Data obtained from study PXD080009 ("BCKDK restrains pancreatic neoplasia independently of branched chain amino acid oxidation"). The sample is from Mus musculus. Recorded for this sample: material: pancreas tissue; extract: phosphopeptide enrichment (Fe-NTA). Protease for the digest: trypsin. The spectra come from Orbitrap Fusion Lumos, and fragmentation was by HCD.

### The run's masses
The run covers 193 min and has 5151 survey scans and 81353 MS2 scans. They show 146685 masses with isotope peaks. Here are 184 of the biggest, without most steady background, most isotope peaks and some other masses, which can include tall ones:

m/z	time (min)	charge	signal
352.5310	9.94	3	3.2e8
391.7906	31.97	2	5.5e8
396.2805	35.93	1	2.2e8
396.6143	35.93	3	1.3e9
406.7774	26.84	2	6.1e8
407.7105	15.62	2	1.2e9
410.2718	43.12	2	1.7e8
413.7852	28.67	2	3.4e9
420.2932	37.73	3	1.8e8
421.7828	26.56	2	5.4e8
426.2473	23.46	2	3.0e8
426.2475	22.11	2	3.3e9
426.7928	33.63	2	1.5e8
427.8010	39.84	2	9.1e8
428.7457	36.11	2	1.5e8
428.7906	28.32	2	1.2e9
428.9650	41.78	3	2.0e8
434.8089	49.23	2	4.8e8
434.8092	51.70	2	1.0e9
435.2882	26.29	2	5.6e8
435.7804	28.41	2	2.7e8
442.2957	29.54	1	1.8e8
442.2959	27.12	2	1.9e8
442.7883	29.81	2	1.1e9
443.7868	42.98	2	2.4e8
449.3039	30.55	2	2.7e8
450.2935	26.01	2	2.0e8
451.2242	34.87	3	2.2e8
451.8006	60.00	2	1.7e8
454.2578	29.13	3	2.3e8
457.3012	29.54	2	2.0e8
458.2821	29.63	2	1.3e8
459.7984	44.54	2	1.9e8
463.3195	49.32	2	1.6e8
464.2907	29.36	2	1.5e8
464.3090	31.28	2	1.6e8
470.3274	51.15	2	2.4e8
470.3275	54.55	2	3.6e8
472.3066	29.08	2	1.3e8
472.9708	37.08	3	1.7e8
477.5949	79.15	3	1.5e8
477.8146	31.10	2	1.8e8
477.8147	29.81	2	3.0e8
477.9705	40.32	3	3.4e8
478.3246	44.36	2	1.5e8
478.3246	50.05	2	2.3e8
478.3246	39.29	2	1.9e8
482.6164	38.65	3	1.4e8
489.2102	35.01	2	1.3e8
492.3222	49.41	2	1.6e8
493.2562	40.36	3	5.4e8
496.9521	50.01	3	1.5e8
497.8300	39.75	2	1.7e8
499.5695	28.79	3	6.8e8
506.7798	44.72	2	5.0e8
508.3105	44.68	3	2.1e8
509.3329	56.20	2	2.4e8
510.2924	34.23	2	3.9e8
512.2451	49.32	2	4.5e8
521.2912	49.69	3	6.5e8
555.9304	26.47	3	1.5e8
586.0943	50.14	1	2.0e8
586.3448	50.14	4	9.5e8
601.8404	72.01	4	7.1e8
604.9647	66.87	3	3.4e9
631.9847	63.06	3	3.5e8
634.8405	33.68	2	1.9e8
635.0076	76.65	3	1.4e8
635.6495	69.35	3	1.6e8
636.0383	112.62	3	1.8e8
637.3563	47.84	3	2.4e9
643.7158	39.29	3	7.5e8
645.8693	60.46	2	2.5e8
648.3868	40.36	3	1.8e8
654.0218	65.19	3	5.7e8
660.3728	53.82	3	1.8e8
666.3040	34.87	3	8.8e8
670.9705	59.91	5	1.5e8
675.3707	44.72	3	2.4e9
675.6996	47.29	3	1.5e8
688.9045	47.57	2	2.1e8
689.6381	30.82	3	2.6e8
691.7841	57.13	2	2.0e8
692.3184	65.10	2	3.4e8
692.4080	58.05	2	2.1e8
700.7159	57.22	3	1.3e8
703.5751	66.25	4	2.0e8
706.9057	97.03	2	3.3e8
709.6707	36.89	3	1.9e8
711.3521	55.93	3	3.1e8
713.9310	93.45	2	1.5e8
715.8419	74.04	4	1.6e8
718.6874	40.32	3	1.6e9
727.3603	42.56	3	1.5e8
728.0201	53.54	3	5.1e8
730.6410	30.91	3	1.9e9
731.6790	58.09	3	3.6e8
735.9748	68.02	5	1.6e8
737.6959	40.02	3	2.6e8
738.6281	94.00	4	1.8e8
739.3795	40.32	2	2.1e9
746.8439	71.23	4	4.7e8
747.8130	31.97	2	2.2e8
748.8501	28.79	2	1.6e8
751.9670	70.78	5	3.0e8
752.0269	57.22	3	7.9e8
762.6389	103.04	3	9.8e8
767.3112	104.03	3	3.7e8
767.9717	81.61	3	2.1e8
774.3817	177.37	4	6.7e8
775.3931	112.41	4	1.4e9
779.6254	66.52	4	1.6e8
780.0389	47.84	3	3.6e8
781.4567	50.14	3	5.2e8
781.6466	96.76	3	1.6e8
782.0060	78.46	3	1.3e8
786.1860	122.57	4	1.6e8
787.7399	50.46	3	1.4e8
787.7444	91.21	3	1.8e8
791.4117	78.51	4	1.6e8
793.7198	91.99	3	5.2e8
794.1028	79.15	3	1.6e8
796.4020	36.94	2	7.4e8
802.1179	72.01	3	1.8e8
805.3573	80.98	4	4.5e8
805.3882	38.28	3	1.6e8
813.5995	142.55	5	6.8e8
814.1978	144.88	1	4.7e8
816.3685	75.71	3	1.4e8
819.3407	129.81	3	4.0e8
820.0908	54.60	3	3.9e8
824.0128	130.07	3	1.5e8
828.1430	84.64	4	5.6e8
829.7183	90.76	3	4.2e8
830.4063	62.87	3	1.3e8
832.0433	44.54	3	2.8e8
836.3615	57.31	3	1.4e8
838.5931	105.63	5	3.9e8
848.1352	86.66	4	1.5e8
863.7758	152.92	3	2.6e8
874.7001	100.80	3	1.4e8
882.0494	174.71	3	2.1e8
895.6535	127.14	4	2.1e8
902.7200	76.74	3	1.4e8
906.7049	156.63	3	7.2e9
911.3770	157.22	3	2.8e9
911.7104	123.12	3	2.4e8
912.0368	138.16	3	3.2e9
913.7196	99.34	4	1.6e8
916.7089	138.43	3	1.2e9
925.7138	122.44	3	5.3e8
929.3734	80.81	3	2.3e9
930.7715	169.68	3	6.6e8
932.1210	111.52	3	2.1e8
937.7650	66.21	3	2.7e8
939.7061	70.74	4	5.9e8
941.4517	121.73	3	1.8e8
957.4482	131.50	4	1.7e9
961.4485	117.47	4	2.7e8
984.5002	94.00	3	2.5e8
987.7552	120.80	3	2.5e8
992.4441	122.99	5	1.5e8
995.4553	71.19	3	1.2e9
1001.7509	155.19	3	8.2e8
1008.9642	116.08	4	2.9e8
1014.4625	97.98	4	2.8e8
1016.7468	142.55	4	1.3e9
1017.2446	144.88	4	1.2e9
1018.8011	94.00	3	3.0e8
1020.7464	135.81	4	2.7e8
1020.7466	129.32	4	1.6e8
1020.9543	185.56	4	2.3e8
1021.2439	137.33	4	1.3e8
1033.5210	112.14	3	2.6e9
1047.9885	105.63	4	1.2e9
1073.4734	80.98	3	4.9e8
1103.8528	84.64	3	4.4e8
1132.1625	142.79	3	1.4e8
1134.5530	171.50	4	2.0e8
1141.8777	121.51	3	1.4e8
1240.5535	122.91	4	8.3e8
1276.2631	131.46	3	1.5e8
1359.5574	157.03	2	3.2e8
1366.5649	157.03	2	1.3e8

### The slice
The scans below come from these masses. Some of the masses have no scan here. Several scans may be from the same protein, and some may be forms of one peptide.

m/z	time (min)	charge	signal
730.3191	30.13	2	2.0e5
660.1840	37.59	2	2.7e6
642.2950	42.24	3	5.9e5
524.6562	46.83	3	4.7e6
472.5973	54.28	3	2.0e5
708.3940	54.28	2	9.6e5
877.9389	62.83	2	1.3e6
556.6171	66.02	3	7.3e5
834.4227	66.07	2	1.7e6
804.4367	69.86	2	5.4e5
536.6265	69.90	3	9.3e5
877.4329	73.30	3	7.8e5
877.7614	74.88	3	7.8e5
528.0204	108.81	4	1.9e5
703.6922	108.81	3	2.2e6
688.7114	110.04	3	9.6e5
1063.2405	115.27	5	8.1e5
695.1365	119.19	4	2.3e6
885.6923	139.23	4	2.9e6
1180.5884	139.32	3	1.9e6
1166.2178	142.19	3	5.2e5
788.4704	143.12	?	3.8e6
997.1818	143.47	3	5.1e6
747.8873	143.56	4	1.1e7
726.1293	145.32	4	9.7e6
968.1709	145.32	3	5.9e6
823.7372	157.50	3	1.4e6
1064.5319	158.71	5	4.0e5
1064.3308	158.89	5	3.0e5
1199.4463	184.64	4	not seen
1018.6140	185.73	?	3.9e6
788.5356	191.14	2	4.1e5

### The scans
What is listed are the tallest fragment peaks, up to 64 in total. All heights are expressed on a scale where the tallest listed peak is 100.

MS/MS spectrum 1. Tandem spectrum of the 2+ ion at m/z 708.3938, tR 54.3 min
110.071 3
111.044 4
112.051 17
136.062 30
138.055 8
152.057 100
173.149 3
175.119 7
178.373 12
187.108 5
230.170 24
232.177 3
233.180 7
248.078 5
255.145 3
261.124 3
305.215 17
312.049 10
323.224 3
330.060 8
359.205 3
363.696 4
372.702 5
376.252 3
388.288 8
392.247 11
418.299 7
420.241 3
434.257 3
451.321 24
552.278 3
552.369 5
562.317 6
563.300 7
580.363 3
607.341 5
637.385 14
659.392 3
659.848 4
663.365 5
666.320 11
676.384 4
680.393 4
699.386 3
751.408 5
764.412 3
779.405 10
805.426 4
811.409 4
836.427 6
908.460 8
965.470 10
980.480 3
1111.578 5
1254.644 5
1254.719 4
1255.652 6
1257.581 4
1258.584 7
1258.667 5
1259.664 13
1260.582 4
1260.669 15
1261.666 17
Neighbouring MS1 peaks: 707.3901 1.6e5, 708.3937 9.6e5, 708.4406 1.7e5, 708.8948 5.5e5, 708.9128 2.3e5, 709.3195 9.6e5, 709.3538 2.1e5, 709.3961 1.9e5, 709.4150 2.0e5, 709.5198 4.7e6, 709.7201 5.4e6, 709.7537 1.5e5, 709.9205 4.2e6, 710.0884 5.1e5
Fragment ions: y1 +K(tmtpro) = 451.321, y2 +E = 580.363, y3 +G = 637.385, b1 +(tmtpro)-S = 392.247, b2 +C(cam) = 552.278, b3 +N = 666.320, b4 +L = 779.405, b5 +G = 836.427, b6 +E = 965.470, a4 = 751.408, precursor-H2O++ = 699.386, tag ion = 305.215
Peptide: (tmtpro)-SC(cam)NLGEK(tmtpro)
Assignment confidence: 99%
Source protein: Fatty acid-binding protein 5 (Fabp5, Q05816)

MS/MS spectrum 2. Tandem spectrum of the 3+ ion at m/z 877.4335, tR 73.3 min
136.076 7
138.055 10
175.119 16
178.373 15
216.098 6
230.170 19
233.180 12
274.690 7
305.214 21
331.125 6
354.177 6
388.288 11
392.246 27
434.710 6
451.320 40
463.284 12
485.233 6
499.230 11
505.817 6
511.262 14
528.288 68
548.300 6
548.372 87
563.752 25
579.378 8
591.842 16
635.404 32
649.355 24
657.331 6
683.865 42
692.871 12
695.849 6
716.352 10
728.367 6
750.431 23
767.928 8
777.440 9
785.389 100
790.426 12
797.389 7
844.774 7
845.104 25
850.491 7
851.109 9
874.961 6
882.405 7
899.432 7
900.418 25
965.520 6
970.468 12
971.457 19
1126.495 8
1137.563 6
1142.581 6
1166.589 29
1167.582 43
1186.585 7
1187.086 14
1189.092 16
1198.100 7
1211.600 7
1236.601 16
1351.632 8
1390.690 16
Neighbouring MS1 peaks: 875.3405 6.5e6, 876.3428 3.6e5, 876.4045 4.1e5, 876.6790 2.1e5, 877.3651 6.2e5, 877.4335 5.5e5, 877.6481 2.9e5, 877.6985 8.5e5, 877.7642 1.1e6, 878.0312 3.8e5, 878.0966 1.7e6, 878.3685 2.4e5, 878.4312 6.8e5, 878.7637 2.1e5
Fragment ions: y1 +R = 175.119, y5 = 528.288, y6 +E = 657.331, y7 +A = 728.367, y8 +G = 785.389, y9 +N = 899.432, y10 +A = 970.468, y12 +PV = 1166.589, b1 +(tmtpro)-S = 392.246, b3++ +WK(tmtpro) = 505.817, b5++ +GD = 591.842, b6++ +D = 649.355, y5-NH3 = 511.262, y9-NH3 = 882.405, b7-H3PO4++ = 683.865, precursor-H3PO4+++ = 844.774, internal PAGQ = 354.177, tag ion = 305.214
Peptide: (tmtpro)-SWK(tmtpro)GDDS(ph)PVANGAEPAGQR
Assignment confidence: 99%
Source protein: Epsin-3 (Epn3, Q91W69)

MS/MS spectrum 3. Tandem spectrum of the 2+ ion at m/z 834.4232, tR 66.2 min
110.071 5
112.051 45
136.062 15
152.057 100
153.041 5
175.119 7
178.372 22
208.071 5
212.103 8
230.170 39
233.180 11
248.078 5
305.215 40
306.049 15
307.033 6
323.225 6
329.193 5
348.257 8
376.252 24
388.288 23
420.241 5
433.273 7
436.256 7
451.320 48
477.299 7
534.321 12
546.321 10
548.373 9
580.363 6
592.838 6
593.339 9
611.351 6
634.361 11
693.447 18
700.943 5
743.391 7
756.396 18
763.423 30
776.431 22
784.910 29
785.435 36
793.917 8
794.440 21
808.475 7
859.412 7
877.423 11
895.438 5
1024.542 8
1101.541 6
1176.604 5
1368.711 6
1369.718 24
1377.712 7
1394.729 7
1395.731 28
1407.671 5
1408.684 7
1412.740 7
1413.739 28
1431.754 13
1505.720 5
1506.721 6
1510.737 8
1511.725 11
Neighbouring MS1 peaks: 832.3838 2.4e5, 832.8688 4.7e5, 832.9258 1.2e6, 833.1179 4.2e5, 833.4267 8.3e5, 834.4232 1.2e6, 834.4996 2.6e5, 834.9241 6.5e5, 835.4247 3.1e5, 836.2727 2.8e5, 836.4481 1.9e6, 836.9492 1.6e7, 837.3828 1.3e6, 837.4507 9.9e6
Fragment ions: y1 +K(tmtpro) = 451.320, y2 +E = 580.363, y3 +L = 693.447, y4 +D = 808.475, y6 +SE = 1024.542, b1 +(tmtpro)-A = 376.252, b2 +T = 477.299, b3-H3PO4 = 546.321, b6-H3PO4 = 877.423, a1 = 348.257, precursor-H3PO4++ = 785.435, tag ion = 305.215
Peptide: (tmtpro)-ATS(ph)SEDLEK(tmtpro)
Assignment confidence: 95%
Source protein: Galanin peptides (Gal, P47212)

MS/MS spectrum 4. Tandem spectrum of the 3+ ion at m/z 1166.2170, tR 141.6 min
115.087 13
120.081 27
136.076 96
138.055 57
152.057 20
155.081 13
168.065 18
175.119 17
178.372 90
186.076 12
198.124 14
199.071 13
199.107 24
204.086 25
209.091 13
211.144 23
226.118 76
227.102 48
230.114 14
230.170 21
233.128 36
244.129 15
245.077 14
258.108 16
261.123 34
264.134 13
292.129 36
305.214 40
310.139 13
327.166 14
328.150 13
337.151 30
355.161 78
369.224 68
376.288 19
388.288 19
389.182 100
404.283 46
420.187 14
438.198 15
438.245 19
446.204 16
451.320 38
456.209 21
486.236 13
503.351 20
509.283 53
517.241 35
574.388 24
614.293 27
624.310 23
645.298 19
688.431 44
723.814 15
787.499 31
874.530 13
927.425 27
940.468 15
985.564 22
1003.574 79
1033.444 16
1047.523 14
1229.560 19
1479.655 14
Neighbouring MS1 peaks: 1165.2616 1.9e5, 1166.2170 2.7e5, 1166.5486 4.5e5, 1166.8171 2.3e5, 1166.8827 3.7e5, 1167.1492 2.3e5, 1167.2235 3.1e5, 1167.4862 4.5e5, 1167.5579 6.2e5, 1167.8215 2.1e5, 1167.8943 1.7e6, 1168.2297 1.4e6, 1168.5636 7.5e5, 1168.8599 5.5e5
Fragment ions: y1 +R = 175.119, y3 +PP = 369.224, b1 +(tmtpro)-V = 404.283, b2 +V = 503.351, b3 +A = 574.388, b4 +N = 688.431, b5 +V = 787.499, b6 +S = 874.530, b7 +E = 1003.574, y4-H3PO4 = 438.245, y5-H3PO4 = 509.283, y6-H3PO4 = 624.310, y9-H3PO4 = 1047.523, b7-H2O = 985.564, a1 = 376.288, internal PET-H2O = 310.139, internal PET = 328.150, internal PETQ = 456.209, imm(F) = 120.081, imm(Y) = 136.076, tag ion = 305.214
Peptide: (tmtpro)-VVANVSEPETQYSVLNSNDYFIDAS(ph)PPR picked at isotope +1
Assignment confidence: 90%
Source protein: Lysine-rich nucleolar protein 1 (Knop1, Q9Z2Q2)

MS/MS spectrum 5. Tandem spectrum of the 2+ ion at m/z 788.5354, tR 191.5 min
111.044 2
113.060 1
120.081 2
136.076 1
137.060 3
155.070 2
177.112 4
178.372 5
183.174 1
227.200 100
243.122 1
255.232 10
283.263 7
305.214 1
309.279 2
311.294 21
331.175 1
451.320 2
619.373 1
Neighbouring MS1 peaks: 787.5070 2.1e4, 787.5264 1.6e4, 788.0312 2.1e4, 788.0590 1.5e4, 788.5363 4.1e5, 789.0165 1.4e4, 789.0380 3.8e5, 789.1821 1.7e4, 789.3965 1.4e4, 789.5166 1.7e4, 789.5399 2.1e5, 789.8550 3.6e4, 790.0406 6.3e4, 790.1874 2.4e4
Fragment ions: no assignments
Peptide: unknown

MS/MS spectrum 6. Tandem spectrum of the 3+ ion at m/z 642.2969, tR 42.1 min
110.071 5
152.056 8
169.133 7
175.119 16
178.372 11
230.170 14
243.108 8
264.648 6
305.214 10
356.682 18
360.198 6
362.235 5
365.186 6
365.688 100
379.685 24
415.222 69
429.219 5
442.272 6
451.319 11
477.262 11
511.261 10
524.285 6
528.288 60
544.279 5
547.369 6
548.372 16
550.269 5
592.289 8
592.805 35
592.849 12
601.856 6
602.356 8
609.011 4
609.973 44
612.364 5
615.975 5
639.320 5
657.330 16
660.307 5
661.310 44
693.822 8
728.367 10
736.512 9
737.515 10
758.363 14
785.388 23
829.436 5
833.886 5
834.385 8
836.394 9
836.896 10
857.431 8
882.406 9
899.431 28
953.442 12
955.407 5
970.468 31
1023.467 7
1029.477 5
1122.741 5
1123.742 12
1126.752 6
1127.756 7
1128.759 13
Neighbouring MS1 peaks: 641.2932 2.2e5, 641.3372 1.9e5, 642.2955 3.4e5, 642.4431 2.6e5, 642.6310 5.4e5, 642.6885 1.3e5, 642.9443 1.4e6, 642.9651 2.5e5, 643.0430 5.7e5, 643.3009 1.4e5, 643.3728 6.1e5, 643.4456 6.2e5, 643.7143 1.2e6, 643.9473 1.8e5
Relative to scan 2, this peptide measures about 705.41 Da lighter. Recurring here: scan 2's y1, y5, y6, y7, y8, y9 and y10.
Fragment ions: y1 +R = 175.119, y3 +GQ = 360.198, y5 +PA = 528.288, y5++ = 264.648, y6 +E = 657.330, y7 +A = 728.367, y8 +G = 785.388, y9 +N = 899.431, y10 +A = 970.468, b1 +(tmtpro)-G = 362.235, b2 +D = 477.262, b3 +D = 592.289, b6 +S(ph)PV = 955.407, y5-NH3 = 511.261, y6-H2O = 639.320, y9-NH3 = 882.406, y10-NH3 = 953.442, b4-H3PO4 = 661.310, b5-H3PO4 = 758.363, b6-H3PO4 = 857.431, internal ANG = 243.108, tag ion = 305.214
Peptide: (tmtpro)-GDDS(ph)PVANGAEPAGQR
Assignment confidence: 99%
Source protein: Epsin-3 (Epn3, Q91W69)

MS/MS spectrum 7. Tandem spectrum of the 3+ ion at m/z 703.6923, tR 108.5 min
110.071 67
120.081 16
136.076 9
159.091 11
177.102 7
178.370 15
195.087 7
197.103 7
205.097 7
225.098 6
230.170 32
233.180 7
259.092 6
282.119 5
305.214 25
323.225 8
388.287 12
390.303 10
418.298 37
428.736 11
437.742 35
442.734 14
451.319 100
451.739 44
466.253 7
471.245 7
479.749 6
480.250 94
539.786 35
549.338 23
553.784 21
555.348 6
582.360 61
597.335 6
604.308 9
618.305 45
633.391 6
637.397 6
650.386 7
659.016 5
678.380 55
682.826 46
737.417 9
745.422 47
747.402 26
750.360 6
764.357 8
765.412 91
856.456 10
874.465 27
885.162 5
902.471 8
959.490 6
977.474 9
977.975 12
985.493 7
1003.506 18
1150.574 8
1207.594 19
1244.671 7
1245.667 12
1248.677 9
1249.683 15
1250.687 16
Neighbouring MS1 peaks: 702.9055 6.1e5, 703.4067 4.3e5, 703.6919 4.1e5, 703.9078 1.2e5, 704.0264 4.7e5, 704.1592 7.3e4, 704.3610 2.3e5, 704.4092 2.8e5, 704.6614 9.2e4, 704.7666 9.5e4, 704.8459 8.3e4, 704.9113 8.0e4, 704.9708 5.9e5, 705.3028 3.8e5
Fragment ions: y1 +K(tmtpro) = 451.319, y2 +M = 582.360, y3 +Y = 745.422, y4 +E = 874.465, y5 +E = 1003.506, y6 +F = 1150.574, y7 +G = 1207.594, y7++ = 604.308, b1 +(tmtpro)-L = 418.298, b2 +M = 549.338, b3 +E = 678.380, b4 +S = 765.412, b5 +H = 902.471, b5++ = 451.739, b6 +G = 959.490, b6++ = 480.250, b7++ +F = 553.784, b8++ +E = 618.305, b9++ +E = 682.826, b10++ +Y = 764.357, y4-H2O = 856.456, y5-H2O = 985.493, b4-H2O = 747.402, b5-H2O++ = 442.734, b6-H2O++ = 471.245, a1 = 390.303, a3 = 650.386, a4 = 737.417, internal GF-CO = 177.102, internal HG = 195.087, internal SH-CO = 197.103, internal GF = 205.097, internal SH = 225.098, internal EE = 259.092, internal SHG = 282.119, imm(H) = 110.071, imm(F) = 120.081, imm(Y) = 136.076, tag ion = 305.214
Peptide: (tmtpro)-LMESHGFEEYMK(tmtpro)
Assignment confidence: 99%
Source protein: Fatty acid-binding protein 5 (Fabp5, Q05816)

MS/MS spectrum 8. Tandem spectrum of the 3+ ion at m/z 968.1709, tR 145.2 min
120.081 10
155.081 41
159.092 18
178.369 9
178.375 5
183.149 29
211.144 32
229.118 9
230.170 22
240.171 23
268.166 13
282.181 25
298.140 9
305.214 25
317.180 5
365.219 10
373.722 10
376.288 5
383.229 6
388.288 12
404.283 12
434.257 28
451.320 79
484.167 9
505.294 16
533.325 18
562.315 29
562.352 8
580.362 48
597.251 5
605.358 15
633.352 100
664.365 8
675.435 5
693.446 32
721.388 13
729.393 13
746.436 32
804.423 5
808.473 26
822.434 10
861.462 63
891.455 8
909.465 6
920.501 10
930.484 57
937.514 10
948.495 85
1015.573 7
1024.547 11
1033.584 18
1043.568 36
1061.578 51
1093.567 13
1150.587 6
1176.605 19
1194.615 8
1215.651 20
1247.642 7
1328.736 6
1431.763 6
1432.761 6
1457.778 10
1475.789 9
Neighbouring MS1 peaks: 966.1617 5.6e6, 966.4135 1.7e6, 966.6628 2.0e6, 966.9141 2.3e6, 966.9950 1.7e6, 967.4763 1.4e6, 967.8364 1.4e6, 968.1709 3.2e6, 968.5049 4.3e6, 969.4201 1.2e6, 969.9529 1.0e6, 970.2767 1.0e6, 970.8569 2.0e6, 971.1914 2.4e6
Fragment ions: y1 +K(tmtpro) = 451.320, y2 +E = 580.362, y3 +L = 693.446, y4 +D = 808.473, y5 +E = 937.514, y6 +S = 1024.547, b1 +(tmtpro)-E = 434.257, b2 +A = 505.294, b3 +G = 562.315, b4 +A = 633.352, b5 +L = 746.436, b6 +D = 861.462, b7 +S = 948.495, b8 +L = 1061.578, b10 +PG = 1215.651, b11 +I = 1328.736, y2-H2O = 562.352, y3-H2O = 675.435, y7-H3PO4 = 1093.567, y8-H3PO4 = 1194.615, y11-H3PO4 = 1475.789, b7-H2O = 930.484, b8-H2O = 1043.568, a4 = 605.358, a7 = 920.501, a8 = 1033.584, internal PG = 155.081, internal LP-CO = 183.149, internal LP = 211.144, internal LD = 229.118, internal LPG = 268.166, internal PLA = 282.181, internal PGIP = 365.219, internal PLAT = 383.229, tag ion = 305.214
Peptide: (tmtpro)-EAGALDSLPGIPLATS(ph)SEDLEK(tmtpro) picked at isotope +1
Assignment confidence: 85%
Competing matches: (tmtpro)-EAGALDSLPGIPLAT(ph)SSEDLEK(tmtpro) picked at isotope +1, 5%; (tmtpro)-EAGALDSLPGIPLATSS(ph)EDLEK(tmtpro) picked at isotope +1, 5%
The peaks do not settle the modification site.
Source protein: Galanin peptides (Gal, P47212)

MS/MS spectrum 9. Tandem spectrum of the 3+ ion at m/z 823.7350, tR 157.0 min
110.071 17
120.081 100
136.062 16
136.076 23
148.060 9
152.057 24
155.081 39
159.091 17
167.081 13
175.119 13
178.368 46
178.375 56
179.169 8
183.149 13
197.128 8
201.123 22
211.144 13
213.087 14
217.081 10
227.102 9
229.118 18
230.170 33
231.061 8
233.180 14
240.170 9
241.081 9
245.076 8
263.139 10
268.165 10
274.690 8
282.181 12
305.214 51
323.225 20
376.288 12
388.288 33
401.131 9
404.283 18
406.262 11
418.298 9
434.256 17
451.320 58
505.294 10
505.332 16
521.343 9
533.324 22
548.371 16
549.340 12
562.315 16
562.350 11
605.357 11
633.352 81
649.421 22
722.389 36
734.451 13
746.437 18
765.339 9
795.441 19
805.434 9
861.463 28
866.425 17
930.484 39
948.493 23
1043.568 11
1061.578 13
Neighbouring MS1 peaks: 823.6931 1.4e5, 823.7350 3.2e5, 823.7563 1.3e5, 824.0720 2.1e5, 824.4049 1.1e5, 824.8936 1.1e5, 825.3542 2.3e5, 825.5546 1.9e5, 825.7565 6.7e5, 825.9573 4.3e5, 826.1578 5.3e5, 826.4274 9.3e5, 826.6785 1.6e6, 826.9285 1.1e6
Fragment ions: y1 +E = 148.060, b1 +(tmtpro)-E = 434.256, b2 +A = 505.294, b3 +G = 562.315, b4 +A = 633.352, b5 +L = 746.437, b6 +D = 861.463, b7 +S = 948.493, b8 +L = 1061.578, b7-H2O = 930.484, b8-H2O = 1043.568, a1 = 406.262, a4 = 605.357, internal LPG = 268.165, internal PLA = 282.181, internal PGIPLA = 549.340, tag ion = 305.214
Peptide: (tmtpro)-EAGALDSLPGIPLATS(ph)SEDLE
Assignment confidence: 35%
Competing matches: (tmtpro)-EAGALDSLPGIPLATSS(ph)EDLE, 35%; (tmtpro)-EAGALDSLPGIPLAT(ph)SSEDLE, 20%
The peaks do not settle the modification site.
Source protein: Galanin peptides (Gal, P47212)

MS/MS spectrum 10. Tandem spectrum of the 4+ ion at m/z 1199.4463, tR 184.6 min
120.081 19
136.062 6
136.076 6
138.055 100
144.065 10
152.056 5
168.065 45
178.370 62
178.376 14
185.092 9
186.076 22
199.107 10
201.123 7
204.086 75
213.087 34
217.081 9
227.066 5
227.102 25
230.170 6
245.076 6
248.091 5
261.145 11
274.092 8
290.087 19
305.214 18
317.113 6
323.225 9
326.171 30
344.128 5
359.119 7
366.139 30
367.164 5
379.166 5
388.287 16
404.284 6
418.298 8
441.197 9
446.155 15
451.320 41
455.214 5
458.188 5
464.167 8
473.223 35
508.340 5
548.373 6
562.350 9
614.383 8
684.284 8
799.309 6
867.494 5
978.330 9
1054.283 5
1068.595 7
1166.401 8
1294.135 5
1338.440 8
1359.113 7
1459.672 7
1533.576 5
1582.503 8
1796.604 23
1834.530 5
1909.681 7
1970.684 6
Fragment ions: no assignments
Peptide: unassigned

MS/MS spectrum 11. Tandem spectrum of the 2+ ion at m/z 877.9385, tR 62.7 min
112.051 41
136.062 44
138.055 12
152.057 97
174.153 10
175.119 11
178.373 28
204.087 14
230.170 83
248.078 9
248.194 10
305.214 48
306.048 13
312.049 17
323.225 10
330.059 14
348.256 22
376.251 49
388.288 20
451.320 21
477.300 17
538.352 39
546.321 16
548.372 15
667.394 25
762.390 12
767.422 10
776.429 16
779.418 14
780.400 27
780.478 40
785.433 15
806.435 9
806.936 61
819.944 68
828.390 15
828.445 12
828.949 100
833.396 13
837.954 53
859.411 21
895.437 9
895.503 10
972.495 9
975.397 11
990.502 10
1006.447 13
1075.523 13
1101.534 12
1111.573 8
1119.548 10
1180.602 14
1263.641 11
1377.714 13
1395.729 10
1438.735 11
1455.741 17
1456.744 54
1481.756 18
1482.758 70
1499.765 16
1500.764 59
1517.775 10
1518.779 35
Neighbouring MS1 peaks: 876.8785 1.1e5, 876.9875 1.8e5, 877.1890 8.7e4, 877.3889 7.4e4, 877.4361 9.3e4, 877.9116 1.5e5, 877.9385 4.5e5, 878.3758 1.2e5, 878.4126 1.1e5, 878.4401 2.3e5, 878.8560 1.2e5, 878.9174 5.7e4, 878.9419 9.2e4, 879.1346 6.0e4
Against scan 3, this peptide measures about 87.03 Da heavier. Recurring here: that scan's b1 and b2. Moved by the same mass: that scan's y1 to 538.352 (y2 here), y2 to 667.394 (y3 here), y3 to 780.478 (y4 here), y4 to 895.503 (y5 here), y6 to 1111.573 (y7 here).
Fragment ions: y2 +K(tmtpro)S = 538.352, y3 +E = 667.394, y4 +L = 780.478, y5 +D = 895.503, y7 +SE = 1111.573, b1 +(tmtpro)-A = 376.251, b2 +T = 477.300, b6 = 975.397, y8-H3PO4 = 1180.602, b3-H3PO4 = 546.321, b5-H3PO4 = 762.390, b7-H3PO4 = 990.502, b8-H3PO4 = 1119.548, b9-H3PO4++ = 776.429, a1 = 348.256, precursor-H3PO4++ = 828.949, tag ion = 305.214
Peptide: (tmtpro)-ATS(ph)SEDLEK(tmtpro)S
Assignment confidence: 90%
Competing matches: (tmtpro)-ATSS(ph)EDLEK(tmtpro)S, 10%
The peaks do not settle the modification site.
Source protein: Galanin peptides (Gal, P47212)

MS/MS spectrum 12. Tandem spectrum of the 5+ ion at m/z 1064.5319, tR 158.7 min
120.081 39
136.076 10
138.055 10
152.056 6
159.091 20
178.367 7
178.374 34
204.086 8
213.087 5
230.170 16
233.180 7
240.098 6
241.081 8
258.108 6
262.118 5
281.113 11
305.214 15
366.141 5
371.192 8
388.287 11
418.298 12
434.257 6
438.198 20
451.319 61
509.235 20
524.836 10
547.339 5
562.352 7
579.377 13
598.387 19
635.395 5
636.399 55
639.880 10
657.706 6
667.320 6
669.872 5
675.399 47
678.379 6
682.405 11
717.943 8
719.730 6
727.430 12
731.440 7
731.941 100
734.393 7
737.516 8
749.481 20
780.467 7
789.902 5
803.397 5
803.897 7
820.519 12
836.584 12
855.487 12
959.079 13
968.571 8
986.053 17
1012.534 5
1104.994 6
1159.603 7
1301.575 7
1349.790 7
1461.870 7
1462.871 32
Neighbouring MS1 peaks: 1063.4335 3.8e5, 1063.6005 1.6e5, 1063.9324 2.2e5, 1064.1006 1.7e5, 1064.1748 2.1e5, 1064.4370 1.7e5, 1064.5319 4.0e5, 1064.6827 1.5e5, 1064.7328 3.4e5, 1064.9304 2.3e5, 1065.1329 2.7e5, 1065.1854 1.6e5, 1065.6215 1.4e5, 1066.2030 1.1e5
Fragment ions: y1 +K(tmtpro) = 451.319, y2 +Q = 579.377, y3 +G = 636.399, y4 +L = 749.481, y5 +A = 820.519, b1 +(tmtpro)-K(tmtpro) = 737.516, b2 +V = 836.584, b4++ +PD = 524.836, b6++ +TE = 639.880, b7 +A = 1349.790, b7++ = 675.399, b8 +L = 1462.871, b8++ = 731.941, b9++ +P = 780.467, b13++ = 986.053, y2-NH3 = 562.352, internal PD = 213.087, internal EQ-H2O = 240.098, internal EQ = 258.108, internal LEGA = 371.192, internal PPQD = 438.198, internal PPQDA = 509.235, imm(Y) = 136.076, imm(W) = 159.091, tag ion = 305.214
Peptide: (tmtpro)-K(tmtpro)VPDTEALPPQDAWLYEAGDSLHS(ph)C(cam)LEGAEAEEQAALGQK(tmtpro) picked at isotope +2
Assignment confidence: 35%
Competing matches: (tmtpro)-K(tmtpro)VPDTEALPPQDAWLYEAGDS(ph)LHSC(cam)LEGAEAEEQAALGQK(tmtpro) picked at isotope +2, 35%; (tmtpro)-K(tmtpro)VPDTEALPPQDAWLY(ph)EAGDSLHSC(cam)LEGAEAEEQAALGQK(tmtpro) picked at isotope +2, 15%
The peaks do not settle the modification site.
Source protein: Lysine-rich nucleolar protein 1 (Knop1, Q9Z2Q2)

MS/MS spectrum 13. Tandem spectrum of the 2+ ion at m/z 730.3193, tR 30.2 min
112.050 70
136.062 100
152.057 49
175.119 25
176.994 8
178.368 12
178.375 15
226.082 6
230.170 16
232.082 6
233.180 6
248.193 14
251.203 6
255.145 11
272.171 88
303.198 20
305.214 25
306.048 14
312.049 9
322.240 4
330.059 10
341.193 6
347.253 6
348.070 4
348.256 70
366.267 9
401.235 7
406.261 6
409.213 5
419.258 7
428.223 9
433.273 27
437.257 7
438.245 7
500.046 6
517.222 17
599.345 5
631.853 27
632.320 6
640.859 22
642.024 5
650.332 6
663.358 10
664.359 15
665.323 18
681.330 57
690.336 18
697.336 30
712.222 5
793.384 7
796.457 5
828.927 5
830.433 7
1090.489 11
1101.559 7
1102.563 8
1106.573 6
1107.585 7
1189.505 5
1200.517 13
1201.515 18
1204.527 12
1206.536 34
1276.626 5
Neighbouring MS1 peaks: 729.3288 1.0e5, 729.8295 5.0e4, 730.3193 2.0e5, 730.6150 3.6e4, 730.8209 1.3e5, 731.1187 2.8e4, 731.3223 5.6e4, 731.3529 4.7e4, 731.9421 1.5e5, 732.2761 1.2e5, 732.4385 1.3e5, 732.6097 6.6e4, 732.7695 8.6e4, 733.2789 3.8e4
Fragment ions: y1 +R = 175.119, y2 +P = 272.171, b1 +(tmtpro)-N = 419.258, b3 +MD = 665.323, b4 +Q = 793.384, y2-NH3 = 255.145, y3-H3PO4 = 341.193, y8-H3PO4 = 697.336, b9-H3PO4 = 1090.489, precursor-H3PO4++ = 681.330, tag ion = 305.214
Peptide: (tmtpro)-NMDQGGGGS(ph)PR
Assignment confidence: 90%
Source protein: Ubiquitin carboxyl-terminal hydrolase 24 (Usp24, B1AY13)

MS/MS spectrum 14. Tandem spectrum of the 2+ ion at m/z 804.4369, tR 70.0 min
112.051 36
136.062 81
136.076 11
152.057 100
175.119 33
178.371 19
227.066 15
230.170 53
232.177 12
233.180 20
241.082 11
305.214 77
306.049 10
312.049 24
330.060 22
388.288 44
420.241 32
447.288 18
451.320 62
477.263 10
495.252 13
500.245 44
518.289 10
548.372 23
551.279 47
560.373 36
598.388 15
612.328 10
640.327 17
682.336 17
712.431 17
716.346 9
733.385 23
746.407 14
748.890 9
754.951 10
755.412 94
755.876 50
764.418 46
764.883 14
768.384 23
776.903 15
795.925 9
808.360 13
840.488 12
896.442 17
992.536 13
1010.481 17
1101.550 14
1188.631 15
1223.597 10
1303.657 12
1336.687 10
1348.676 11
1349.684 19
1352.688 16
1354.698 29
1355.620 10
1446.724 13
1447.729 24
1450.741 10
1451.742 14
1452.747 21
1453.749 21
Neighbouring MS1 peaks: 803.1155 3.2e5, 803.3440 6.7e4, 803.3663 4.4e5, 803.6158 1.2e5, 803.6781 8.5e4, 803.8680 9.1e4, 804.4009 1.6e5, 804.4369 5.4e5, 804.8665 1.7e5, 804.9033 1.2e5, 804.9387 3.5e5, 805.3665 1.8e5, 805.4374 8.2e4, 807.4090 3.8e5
Fragment ions: y1 +K(tmtpro) = 451.320, y2 +F = 598.388, y3 +N = 712.431, y4 +Q = 840.488, y7 +GYQ = 1188.631, b1 +(tmtpro)-D = 420.241, b2 +G = 477.263, b3 +Y = 640.327, b4 +Q = 768.384, b5 +Q = 896.442, b6 +N = 1010.481, a3 = 612.328, precursor-NH3++ = 795.925, imm(Y) = 136.076, tag ion = 305.214
Peptide: (tmtpro)-DGYQQNFK(tmtpro)
Assignment confidence: 99%
Source protein: Caprin-1 (Caprin1, Q60865)

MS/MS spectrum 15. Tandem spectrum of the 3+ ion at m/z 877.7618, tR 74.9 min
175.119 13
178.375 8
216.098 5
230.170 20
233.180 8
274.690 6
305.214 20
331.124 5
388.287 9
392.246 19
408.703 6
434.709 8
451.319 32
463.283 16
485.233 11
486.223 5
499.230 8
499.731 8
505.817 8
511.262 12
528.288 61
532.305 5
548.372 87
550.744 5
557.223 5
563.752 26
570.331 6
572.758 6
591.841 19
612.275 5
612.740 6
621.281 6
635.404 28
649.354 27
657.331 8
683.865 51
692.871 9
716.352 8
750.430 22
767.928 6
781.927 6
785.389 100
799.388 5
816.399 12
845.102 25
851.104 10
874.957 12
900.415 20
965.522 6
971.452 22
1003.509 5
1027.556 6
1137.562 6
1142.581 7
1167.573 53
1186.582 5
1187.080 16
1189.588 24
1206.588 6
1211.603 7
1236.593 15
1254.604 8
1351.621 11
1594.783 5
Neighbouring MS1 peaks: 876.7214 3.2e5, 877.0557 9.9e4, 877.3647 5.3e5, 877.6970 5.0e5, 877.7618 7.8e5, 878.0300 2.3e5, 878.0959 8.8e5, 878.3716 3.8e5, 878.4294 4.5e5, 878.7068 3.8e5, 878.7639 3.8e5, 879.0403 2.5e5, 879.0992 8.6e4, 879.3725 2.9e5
Against scan 2, this peptide measures about 0.98 Da heavier. Recurring here: scan 2's b1, b3++, b5++, b6++, y1, y5, y6 and y8. Moved by the same mass: that scan's y9 to 900.415, y10 to 971.452, y12 to 1167.573.
Fragment ions: y1 +R = 175.119, y5 = 528.288, y6 +E = 657.331, y8 +GA = 785.389, y9 +N(deam) = 900.415, y10 +A = 971.452, y12 +PV = 1167.573, b1 +(tmtpro)-S = 392.246, b3++ +WK(tmtpro) = 505.817, b5++ +GD = 591.841, b6++ +D = 649.354, y5-NH3 = 511.262, y13-H3PO4 = 1236.593, y14-H3PO4 = 1351.621, b7-H3PO4++ = 683.865, b9-H3PO4++ = 781.927, b11-H3PO4++ = 874.957, b14-H3PO4++ = 1003.509, precursor-H3PO4+++ = 845.102, tag ion = 305.214
Peptide: (tmtpro)-SWK(tmtpro)GDDS(ph)PVAN(deam)GAEPAGQR
Assignment confidence: 90%
Source protein: Epsin-3 (Epn3, Q91W69)

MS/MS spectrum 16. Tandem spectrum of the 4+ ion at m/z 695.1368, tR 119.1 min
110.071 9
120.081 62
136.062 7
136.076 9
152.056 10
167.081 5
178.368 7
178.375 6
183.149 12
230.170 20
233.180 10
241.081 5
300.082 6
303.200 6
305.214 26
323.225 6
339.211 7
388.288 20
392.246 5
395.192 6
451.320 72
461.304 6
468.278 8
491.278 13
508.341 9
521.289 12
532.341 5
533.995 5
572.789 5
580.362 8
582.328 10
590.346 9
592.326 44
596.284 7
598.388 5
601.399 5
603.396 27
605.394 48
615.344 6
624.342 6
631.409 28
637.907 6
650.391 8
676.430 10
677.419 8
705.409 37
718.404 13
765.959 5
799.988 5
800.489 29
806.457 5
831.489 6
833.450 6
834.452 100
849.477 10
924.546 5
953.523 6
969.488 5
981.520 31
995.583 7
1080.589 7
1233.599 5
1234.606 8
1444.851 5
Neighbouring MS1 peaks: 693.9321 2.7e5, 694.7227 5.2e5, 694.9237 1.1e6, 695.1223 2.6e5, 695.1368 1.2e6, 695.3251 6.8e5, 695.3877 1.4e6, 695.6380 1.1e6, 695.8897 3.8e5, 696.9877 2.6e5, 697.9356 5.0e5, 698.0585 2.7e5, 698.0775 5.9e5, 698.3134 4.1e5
Fragment ions: y1 +K(tmtpro) = 451.320, y2 +G = 508.341, y3 +P = 605.394, y3++ = 303.200, y4 +A = 676.430, y6++ +PK(tmtpro) = 603.396, y10++ = 849.477, b1 +(tmtpro)-S = 392.246, b2 +E = 521.289, b3 +A = 592.326, b4 +L = 705.409, b5 +E = 834.452, b6 +F = 981.520, b7 +V = 1080.589, y7-H3PO4++ = 637.907, y10-H3PO4++ = 800.489, a4 = 677.419, a5 = 806.457, a6 = 953.523, internal PK(tmtpro)A = 601.399, imm(F) = 120.081, tag ion = 305.214
Peptide: (tmtpro)-SEALEFVPIDS(ph)PK(tmtpro)APGK(tmtpro)
Assignment confidence: 99%
Source protein: Lysine-rich nucleolar protein 1 (Knop1, Q9Z2Q2)

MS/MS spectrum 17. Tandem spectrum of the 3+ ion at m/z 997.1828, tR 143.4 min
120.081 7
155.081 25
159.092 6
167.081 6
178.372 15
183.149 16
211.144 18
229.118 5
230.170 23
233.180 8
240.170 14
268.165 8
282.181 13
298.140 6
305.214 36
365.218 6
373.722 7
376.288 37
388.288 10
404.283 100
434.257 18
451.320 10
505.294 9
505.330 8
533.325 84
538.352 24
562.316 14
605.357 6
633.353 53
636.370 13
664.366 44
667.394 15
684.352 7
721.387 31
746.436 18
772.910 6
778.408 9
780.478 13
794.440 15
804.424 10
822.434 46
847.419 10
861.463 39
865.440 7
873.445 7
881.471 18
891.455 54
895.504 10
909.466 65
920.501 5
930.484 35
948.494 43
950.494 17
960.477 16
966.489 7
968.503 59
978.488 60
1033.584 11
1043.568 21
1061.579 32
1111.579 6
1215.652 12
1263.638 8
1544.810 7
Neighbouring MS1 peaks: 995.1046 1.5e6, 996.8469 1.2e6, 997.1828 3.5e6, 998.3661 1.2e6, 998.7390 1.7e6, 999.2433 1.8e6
Fragment ions: y2 +K(tmtpro)S = 538.352, y3 +E = 667.394, y4 +L = 780.478, y5 +D = 895.504, y7 +SE = 1111.579, b1 +(tmtpro)-E = 434.257, b2 +A = 505.294, b3 +G = 562.316, b4 +A = 633.353, b5 +L = 746.436, b6 +D = 861.463, b7 +S = 948.494, b8 +L = 1061.579, b10 +PG = 1215.652, b7-H2O = 930.484, b8-H2O = 1043.568, a4 = 605.357, a7 = 920.501, a8 = 1033.584, internal LPG = 268.165, internal PLA = 282.181, internal PGIP = 365.218, tag ion = 305.214
Peptide: (tmtpro)-EAGALDSLPGIPLATS(ph)SEDLEK(tmtpro)S picked at isotope +1
Assignment confidence: 60%
Competing matches: (tmtpro)-EAGALDSLPGIPLAT(ph)SSEDLEK(tmtpro)S picked at isotope +1, 30%; (tmtpro)-EAGALDSLPGIPLATSS(ph)EDLEK(tmtpro)S picked at isotope +1, 10%
The peaks do not settle the modification site.
Source protein: Galanin peptides (Gal, P47212)

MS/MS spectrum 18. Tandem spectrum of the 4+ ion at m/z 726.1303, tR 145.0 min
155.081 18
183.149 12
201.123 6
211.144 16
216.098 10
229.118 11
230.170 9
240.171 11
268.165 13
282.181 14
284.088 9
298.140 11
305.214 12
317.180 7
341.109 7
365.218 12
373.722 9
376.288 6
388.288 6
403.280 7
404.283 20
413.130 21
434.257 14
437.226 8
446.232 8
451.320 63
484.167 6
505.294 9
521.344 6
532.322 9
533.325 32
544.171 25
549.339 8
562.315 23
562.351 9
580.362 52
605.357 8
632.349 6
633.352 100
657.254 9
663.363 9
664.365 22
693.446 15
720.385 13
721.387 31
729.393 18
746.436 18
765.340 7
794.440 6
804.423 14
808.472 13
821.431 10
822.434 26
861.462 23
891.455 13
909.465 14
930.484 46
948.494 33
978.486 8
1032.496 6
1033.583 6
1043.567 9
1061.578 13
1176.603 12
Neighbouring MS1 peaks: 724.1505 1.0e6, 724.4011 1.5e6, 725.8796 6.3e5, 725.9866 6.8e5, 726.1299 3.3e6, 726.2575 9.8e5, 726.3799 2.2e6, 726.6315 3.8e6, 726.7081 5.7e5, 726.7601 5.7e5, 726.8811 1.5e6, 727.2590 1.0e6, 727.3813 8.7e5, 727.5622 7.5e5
Fragment ions: y1 +K(tmtpro) = 451.320, y2 +E = 580.362, y3 +L = 693.446, y4 +D = 808.472, b1 +(tmtpro)-E = 434.257, b2 +A = 505.294, b3 +G = 562.315, b4 +A = 633.352, b5 +L = 746.436, b6 +D = 861.462, b7 +S = 948.494, b8 +L = 1061.578, y2-H2O = 562.351, b7-H2O = 930.484, b8-H2O = 1043.567, a4 = 605.357, a8 = 1033.583, internal PG = 155.081, internal LP-CO = 183.149, internal SL = 201.123, internal LP = 211.144, internal LD = 229.118, internal LPG = 268.165, internal PLA = 282.181, internal PGIP = 365.218, internal PGIPLA = 549.339, tag ion = 305.214
Peptide: (tmtpro)-EAGALDSLPGIPLATS(ph)SEDLEK(tmtpro)
Assignment confidence: 40%
Competing matches: (tmtpro)-EAGALDSLPGIPLATSS(ph)EDLEK(tmtpro), 35%; (tmtpro)-EAGALDSLPGIPLAT(ph)SSEDLEK(tmtpro), 25%
The peaks do not settle the modification site.
Source protein: Galanin peptides (Gal, P47212)

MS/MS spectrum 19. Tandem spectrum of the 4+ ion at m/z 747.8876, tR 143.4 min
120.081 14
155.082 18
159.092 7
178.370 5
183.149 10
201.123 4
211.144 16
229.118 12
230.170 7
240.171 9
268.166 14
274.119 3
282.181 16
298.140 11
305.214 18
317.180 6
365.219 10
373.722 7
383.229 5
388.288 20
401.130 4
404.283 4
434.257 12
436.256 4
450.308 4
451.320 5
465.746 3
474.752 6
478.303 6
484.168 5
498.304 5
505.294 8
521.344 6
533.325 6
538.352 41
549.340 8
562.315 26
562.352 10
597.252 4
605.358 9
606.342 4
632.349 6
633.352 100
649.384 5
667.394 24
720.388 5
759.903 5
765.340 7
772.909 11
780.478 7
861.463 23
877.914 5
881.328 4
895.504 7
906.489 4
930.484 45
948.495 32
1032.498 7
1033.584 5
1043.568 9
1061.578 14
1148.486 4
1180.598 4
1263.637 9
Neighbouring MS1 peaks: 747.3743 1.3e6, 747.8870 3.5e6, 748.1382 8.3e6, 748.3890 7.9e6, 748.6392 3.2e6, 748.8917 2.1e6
Fragment ions: y2 +K(tmtpro)S = 538.352, y3 +E = 667.394, y4 +L = 780.478, y5 +D = 895.504, b1 +(tmtpro)-E = 434.257, b2 +A = 505.294, b3 +G = 562.315, b4 +A = 633.352, b6 +LD = 861.463, b7 +S = 948.495, b8 +L = 1061.578, y3-H2O = 649.384, y8-H3PO4 = 1180.598, b7-H2O = 930.484, b8-H2O = 1043.568, a4 = 605.358, a8 = 1033.584, internal PG = 155.082, internal LP-CO = 183.149, internal SL = 201.123, internal LP = 211.144, internal LD = 229.118, internal LPG = 268.166, internal PLA = 282.181, internal PGIP = 365.219, internal PLAT = 383.229, internal PGIPL = 478.303, internal PGIPLA = 549.340, internal EK(tmtpro) = 562.352, tag ion = 305.214
Peptide: (tmtpro)-EAGALDSLPGIPLATS(ph)SEDLEK(tmtpro)S
Assignment confidence: 45%
Competing matches: (tmtpro)-EAGALDSLPGIPLATSS(ph)EDLEK(tmtpro)S, 40%; (tmtpro)-EAGALDSLPGIPLAT(ph)SSEDLEK(tmtpro)S, 10%
The peaks do not settle the modification site.
Source protein: Galanin peptides (Gal, P47212)

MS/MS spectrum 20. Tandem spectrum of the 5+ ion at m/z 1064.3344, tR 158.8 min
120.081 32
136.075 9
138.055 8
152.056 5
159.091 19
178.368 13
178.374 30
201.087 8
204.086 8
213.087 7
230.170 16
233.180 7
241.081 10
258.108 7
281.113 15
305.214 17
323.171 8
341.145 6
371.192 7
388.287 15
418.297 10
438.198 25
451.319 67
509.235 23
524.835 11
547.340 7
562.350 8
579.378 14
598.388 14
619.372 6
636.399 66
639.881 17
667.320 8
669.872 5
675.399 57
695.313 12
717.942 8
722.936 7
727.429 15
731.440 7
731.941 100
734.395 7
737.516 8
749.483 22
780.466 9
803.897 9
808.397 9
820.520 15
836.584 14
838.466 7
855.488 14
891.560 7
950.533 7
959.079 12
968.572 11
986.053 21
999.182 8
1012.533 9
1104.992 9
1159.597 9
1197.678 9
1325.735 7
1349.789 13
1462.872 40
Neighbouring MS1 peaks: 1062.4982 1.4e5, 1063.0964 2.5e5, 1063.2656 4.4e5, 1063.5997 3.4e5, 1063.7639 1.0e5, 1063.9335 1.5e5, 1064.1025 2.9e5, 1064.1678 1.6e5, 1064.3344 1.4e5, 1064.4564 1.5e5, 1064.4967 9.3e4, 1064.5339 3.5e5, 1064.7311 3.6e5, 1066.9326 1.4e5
Fragment ions: y1 +K(tmtpro) = 451.319, y2 +Q = 579.378, y3 +G = 636.399, y4 +L = 749.483, y5 +A = 820.520, y6 +A = 891.560, b1 +(tmtpro)-K(tmtpro) = 737.516, b2 +V = 836.584, b4++ +PD = 524.835, b6++ +TE = 639.881, b7 +A = 1349.789, b7++ = 675.399, b8 +L = 1462.872, b8++ = 731.941, b9++ +P = 780.466, b12++ +PQD = 950.533, b13++ +A = 986.053, y2-NH3 = 562.350, y3-NH3 = 619.372, b8-H2O++ = 722.936, internal EA = 201.087, internal PD = 213.087, internal EQ = 258.108, internal PPQ = 323.171, internal PQD = 341.145, internal LEGA = 371.192, internal PPQD = 438.198, internal PPQDA = 509.235, internal PPQDAW = 695.313, imm(Y) = 136.075, imm(W) = 159.091, tag ion = 305.214
Peptide: (tmtpro)-K(tmtpro)VPDTEALPPQDAWLYEAGDSLHS(ph)C(cam)LEGAEAEEQAALGQK(tmtpro) picked at isotope +1
Assignment confidence: 40%
Competing matches: (tmtpro)-K(tmtpro)VPDTEALPPQDAWLYEAGDS(ph)LHSC(cam)LEGAEAEEQAALGQK(tmtpro) picked at isotope +1, 35%; (tmtpro)-K(tmtpro)VPDTEALPPQDAWLY(ph)EAGDSLHSC(cam)LEGAEAEEQAALGQK(tmtpro) picked at isotope +1, 15%
The peaks do not settle the modification site.
Source protein: Lysine-rich nucleolar protein 1 (Knop1, Q9Z2Q2)

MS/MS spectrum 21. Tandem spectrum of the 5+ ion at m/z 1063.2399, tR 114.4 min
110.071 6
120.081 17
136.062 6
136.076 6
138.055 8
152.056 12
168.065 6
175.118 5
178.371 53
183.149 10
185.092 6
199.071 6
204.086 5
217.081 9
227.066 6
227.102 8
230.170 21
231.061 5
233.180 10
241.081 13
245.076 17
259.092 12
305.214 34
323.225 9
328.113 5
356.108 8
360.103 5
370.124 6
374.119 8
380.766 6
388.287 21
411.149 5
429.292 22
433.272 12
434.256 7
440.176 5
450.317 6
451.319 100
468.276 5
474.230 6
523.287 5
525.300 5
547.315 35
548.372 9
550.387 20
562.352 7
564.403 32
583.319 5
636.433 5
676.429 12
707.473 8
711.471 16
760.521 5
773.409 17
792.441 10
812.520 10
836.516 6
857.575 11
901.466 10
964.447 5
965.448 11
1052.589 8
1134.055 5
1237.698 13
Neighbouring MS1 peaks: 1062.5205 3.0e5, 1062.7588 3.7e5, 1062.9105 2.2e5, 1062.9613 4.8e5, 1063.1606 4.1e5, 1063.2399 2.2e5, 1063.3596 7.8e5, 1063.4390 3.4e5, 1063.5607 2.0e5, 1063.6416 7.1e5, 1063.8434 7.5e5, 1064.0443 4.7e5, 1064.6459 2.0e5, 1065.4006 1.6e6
Fragment ions: y1 +K(tmtpro) = 451.319, y2 +L = 564.403, y3 +F = 711.471, y4 +T = 812.520, b1 +(tmtpro)-Q = 433.272, b2 +N = 547.315, b4 +PE = 773.409, b5 +Q = 901.466, internal EED-H2O = 356.108, internal DED = 360.103, internal EED = 374.119, imm(F) = 120.081, tag ion = 305.214
Peptide: (tmtpro)-QNPEQS(ph)ADEDAEK(tmtpro)NEEDS(ph)EGSS(ph)DEDEDEDGVGNTTFLK(tmtpro)
Assignment confidence: 10%
Competing matches: (tmtpro)-QNPEQS(ph)ADEDAEK(tmtpro)NEEDS(ph)EGS(ph)SDEDEDEDGVGNTTFLK(tmtpro), 10%; (tmtpro)-QNPEQS(ph)ADEDAEK(tmtpro)NEEDSEGS(ph)S(ph)DEDEDEDGVGNTTFLK(tmtpro), 10%; (tmtpro)-QNPEQS(ph)ADEDAEK(tmtpro)NEEDS(ph)EGSSDEDEDEDGVGNT(ph)TFLK(tmtpro), 5%; anything else, 65%
The peaks do not settle the modification site.
Source protein: Eukaryotic translation initiation factor 3 subunit C (Eif3c, Q8R1B4), if the peptide is right

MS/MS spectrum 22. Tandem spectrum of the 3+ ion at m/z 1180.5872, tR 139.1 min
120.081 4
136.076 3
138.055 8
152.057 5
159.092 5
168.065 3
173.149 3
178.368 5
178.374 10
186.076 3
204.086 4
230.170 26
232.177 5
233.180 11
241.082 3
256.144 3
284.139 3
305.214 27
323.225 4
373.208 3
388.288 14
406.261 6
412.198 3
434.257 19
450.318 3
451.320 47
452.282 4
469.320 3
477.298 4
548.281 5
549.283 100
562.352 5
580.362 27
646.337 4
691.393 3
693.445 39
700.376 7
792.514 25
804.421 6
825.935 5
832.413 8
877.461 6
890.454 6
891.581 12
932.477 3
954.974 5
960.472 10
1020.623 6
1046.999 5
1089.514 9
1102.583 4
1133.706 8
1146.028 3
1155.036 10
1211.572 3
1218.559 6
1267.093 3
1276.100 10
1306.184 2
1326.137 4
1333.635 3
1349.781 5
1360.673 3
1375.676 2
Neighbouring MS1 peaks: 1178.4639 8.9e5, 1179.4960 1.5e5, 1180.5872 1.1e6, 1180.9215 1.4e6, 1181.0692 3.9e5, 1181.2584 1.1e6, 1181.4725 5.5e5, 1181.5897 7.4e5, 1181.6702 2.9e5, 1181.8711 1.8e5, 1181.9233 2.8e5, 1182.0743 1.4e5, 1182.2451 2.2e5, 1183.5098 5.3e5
Fragment ions: y1 +K(tmtpro) = 451.320, y2 +E = 580.362, y3 +L = 693.445, y4 +V = 792.514, y5 +V = 891.581, y6 +E = 1020.623, y7 +L = 1133.706, y9 +TD = 1349.781, b1 +(tmtpro)-E = 434.257, b2 +D = 549.283, b3 +P = 646.337, b4 +W = 832.413, b5 +Q = 960.472, b6 +E = 1089.514, b7 +E = 1218.559, b8++ +K(tmtpro) = 825.935, b9++ +E = 890.454, b10++ +E = 954.974, y2-H2O = 562.352, b12-H3PO4++ = 1046.999, b14-H3PO4++ = 1155.036, b15-H3PO4++ = 1211.572, b16-H3PO4++ = 1276.100, a1 = 406.261, a4 = 804.421, a5 = 932.477, internal PW-CO = 256.144, internal PW = 284.139, internal PWQ = 412.198, internal EEK(tmtpro) = 691.393, internal PWQEEK(tmtpro) = 1102.583, imm(W) = 159.092, tag ion = 305.214
Peptide: (tmtpro)-EDPWQEEK(tmtpro)EES(ph)DTDLEVVLEK(tmtpro)
Assignment confidence: 98%
Source protein: Lysine-rich nucleolar protein 1 (Knop1, Q9Z2Q2)

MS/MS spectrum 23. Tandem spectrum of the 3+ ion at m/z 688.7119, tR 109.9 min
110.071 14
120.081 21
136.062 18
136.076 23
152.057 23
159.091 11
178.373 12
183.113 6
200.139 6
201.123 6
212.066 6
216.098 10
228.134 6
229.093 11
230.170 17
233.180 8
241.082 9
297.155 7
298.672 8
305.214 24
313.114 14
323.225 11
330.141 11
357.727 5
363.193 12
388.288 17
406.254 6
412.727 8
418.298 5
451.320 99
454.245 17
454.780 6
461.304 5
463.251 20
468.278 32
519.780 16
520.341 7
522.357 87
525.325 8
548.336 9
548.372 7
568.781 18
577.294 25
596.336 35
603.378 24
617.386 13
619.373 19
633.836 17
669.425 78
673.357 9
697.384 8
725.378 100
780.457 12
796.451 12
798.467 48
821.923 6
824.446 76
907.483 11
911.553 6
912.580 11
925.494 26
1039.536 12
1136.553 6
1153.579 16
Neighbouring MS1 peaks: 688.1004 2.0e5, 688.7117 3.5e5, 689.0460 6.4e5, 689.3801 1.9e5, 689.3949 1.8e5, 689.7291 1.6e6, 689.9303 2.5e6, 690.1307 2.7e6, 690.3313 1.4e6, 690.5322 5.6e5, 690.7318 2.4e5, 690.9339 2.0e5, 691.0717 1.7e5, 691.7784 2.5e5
Fragment ions: y1 +K(tmtpro) = 451.320, y2 +A = 522.357, y3 +F = 669.425, y4 +E = 798.467, y5 +L = 911.553, b1 +(tmtpro)-Y = 468.278, b2 +Q = 596.336, b3 +E = 725.378, b4 +V = 824.446, b5 +T = 925.494, b6 +N = 1039.536, b7 +N = 1153.579, y4-H2O = 780.457, b5-H2O = 907.483, b7-NH3 = 1136.553, a3 = 697.384, a4 = 796.451, internal VT-H2O = 183.113, internal NL-CO = 200.139, internal VT = 201.123, internal TN = 216.098, internal NL = 228.134, internal NN = 229.093, internal TNN = 330.141, imm(F) = 120.081, imm(Y) = 136.076, tag ion = 305.214
Peptide: (tmtpro)-YQEVTNNLEFAK(tmtpro)
Assignment confidence: 99%
Source protein: Caprin-1 (Caprin1, Q60865)

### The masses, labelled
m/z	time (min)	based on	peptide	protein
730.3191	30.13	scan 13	(tmtpro)-NMDQGGGGS(ph)PR	Usp24
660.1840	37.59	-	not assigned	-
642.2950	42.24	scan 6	(tmtpro)-GDDS(ph)PVANGAEPAGQR	Epn3
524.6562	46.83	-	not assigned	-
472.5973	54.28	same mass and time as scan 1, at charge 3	(tmtpro)-SC(cam)NLGEK(tmtpro)	Fabp5
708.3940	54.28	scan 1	(tmtpro)-SC(cam)NLGEK(tmtpro)	Fabp5
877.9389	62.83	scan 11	(tmtpro)-ATS(ph)SEDLEK(tmtpro)S (site uncertain)	Gal
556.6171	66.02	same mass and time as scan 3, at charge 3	(tmtpro)-ATS(ph)SEDLEK(tmtpro)	Gal
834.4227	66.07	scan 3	(tmtpro)-ATS(ph)SEDLEK(tmtpro)	Gal
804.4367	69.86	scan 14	(tmtpro)-DGYQQNFK(tmtpro)	Caprin1
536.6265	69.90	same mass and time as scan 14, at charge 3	(tmtpro)-DGYQQNFK(tmtpro)	Caprin1
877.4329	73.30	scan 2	(tmtpro)-SWK(tmtpro)GDDS(ph)PVANGAEPAGQR	Epn3
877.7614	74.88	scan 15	(tmtpro)-SWK(tmtpro)GDDS(ph)PVAN(deam)GAEPAGQR	Epn3
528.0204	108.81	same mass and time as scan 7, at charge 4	(tmtpro)-LMESHGFEEYMK(tmtpro)	Fabp5
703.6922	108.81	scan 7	(tmtpro)-LMESHGFEEYMK(tmtpro)	Fabp5
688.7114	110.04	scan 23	(tmtpro)-YQEVTNNLEFAK(tmtpro)	Caprin1
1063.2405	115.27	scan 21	(tmtpro)-QNPEQS(ph)ADEDAEK(tmtpro)NEEDS(ph)EGSS(ph)DEDEDEDGVGNTTFLK(tmtpro) (only a guess)	Eif3c, if the peptide is right
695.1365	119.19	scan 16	(tmtpro)-SEALEFVPIDS(ph)PK(tmtpro)APGK(tmtpro)	Knop1
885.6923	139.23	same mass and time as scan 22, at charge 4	(tmtpro)-EDPWQEEK(tmtpro)EES(ph)DTDLEVVLEK(tmtpro)	Knop1
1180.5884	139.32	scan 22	(tmtpro)-EDPWQEEK(tmtpro)EES(ph)DTDLEVVLEK(tmtpro)	Knop1
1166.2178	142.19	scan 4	(tmtpro)-VVANVSEPETQYSVLNSNDYFIDAS(ph)PPR picked at isotope +1	Knop1
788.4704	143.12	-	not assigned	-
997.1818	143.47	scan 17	(tmtpro)-EAGALDSLPGIPLATS(ph)SEDLEK(tmtpro)S picked at isotope +1 (site uncertain)	Gal
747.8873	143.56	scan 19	(tmtpro)-EAGALDSLPGIPLATS(ph)SEDLEK(tmtpro)S (site uncertain)	Gal
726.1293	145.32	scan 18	(tmtpro)-EAGALDSLPGIPLATS(ph)SEDLEK(tmtpro) (site uncertain)	Gal
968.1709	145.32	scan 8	(tmtpro)-EAGALDSLPGIPLATS(ph)SEDLEK(tmtpro) picked at isotope +1 (site uncertain)	Gal
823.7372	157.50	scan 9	(tmtpro)-EAGALDSLPGIPLATS(ph)SEDLE (site uncertain)	Gal
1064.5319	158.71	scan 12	(tmtpro)-K(tmtpro)VPDTEALPPQDAWLYEAGDSLHS(ph)C(cam)LEGAEAEEQAALGQK(tmtpro) picked at isotope +2 (site uncertain)	Knop1
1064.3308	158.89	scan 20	(tmtpro)-K(tmtpro)VPDTEALPPQDAWLYEAGDSLHS(ph)C(cam)LEGAEAEEQAALGQK(tmtpro) picked at isotope +1 (site uncertain)	Knop1
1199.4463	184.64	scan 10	not assigned	-
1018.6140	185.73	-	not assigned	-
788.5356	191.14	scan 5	not assigned	-

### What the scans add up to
- Scans 1 and 7: 2 peptides of Fatty acid-binding protein 5 (Fabp5, Q05816). These scans cover residues 13-24 and 66-72 of its 135 residues.
- Scans 2, 6 and 15: 2 peptides of Epsin-3 (Epn3, Q91W69). These scans cover residues 251-269 of its 636 residues.
- Scans 3, 8, 9, 11, 17, 18 and 19: 5 peptides of Galanin peptides (Gal, P47212). These scans cover residues 102-124 of its 124 residues.
- Scans 4, 12, 16, 20 and 22: 4 peptides of Lysine-rich nucleolar protein 1 (Knop1, Q9Z2Q2). These scans cover residues 27-54, 166-205, 251-267 and 302-322 of its 478 residues.
- Scans 14 and 23: 2 peptides of Caprin-1 (Caprin1, Q60865). These scans cover residues 97-108 and 666-673 of its 707 residues.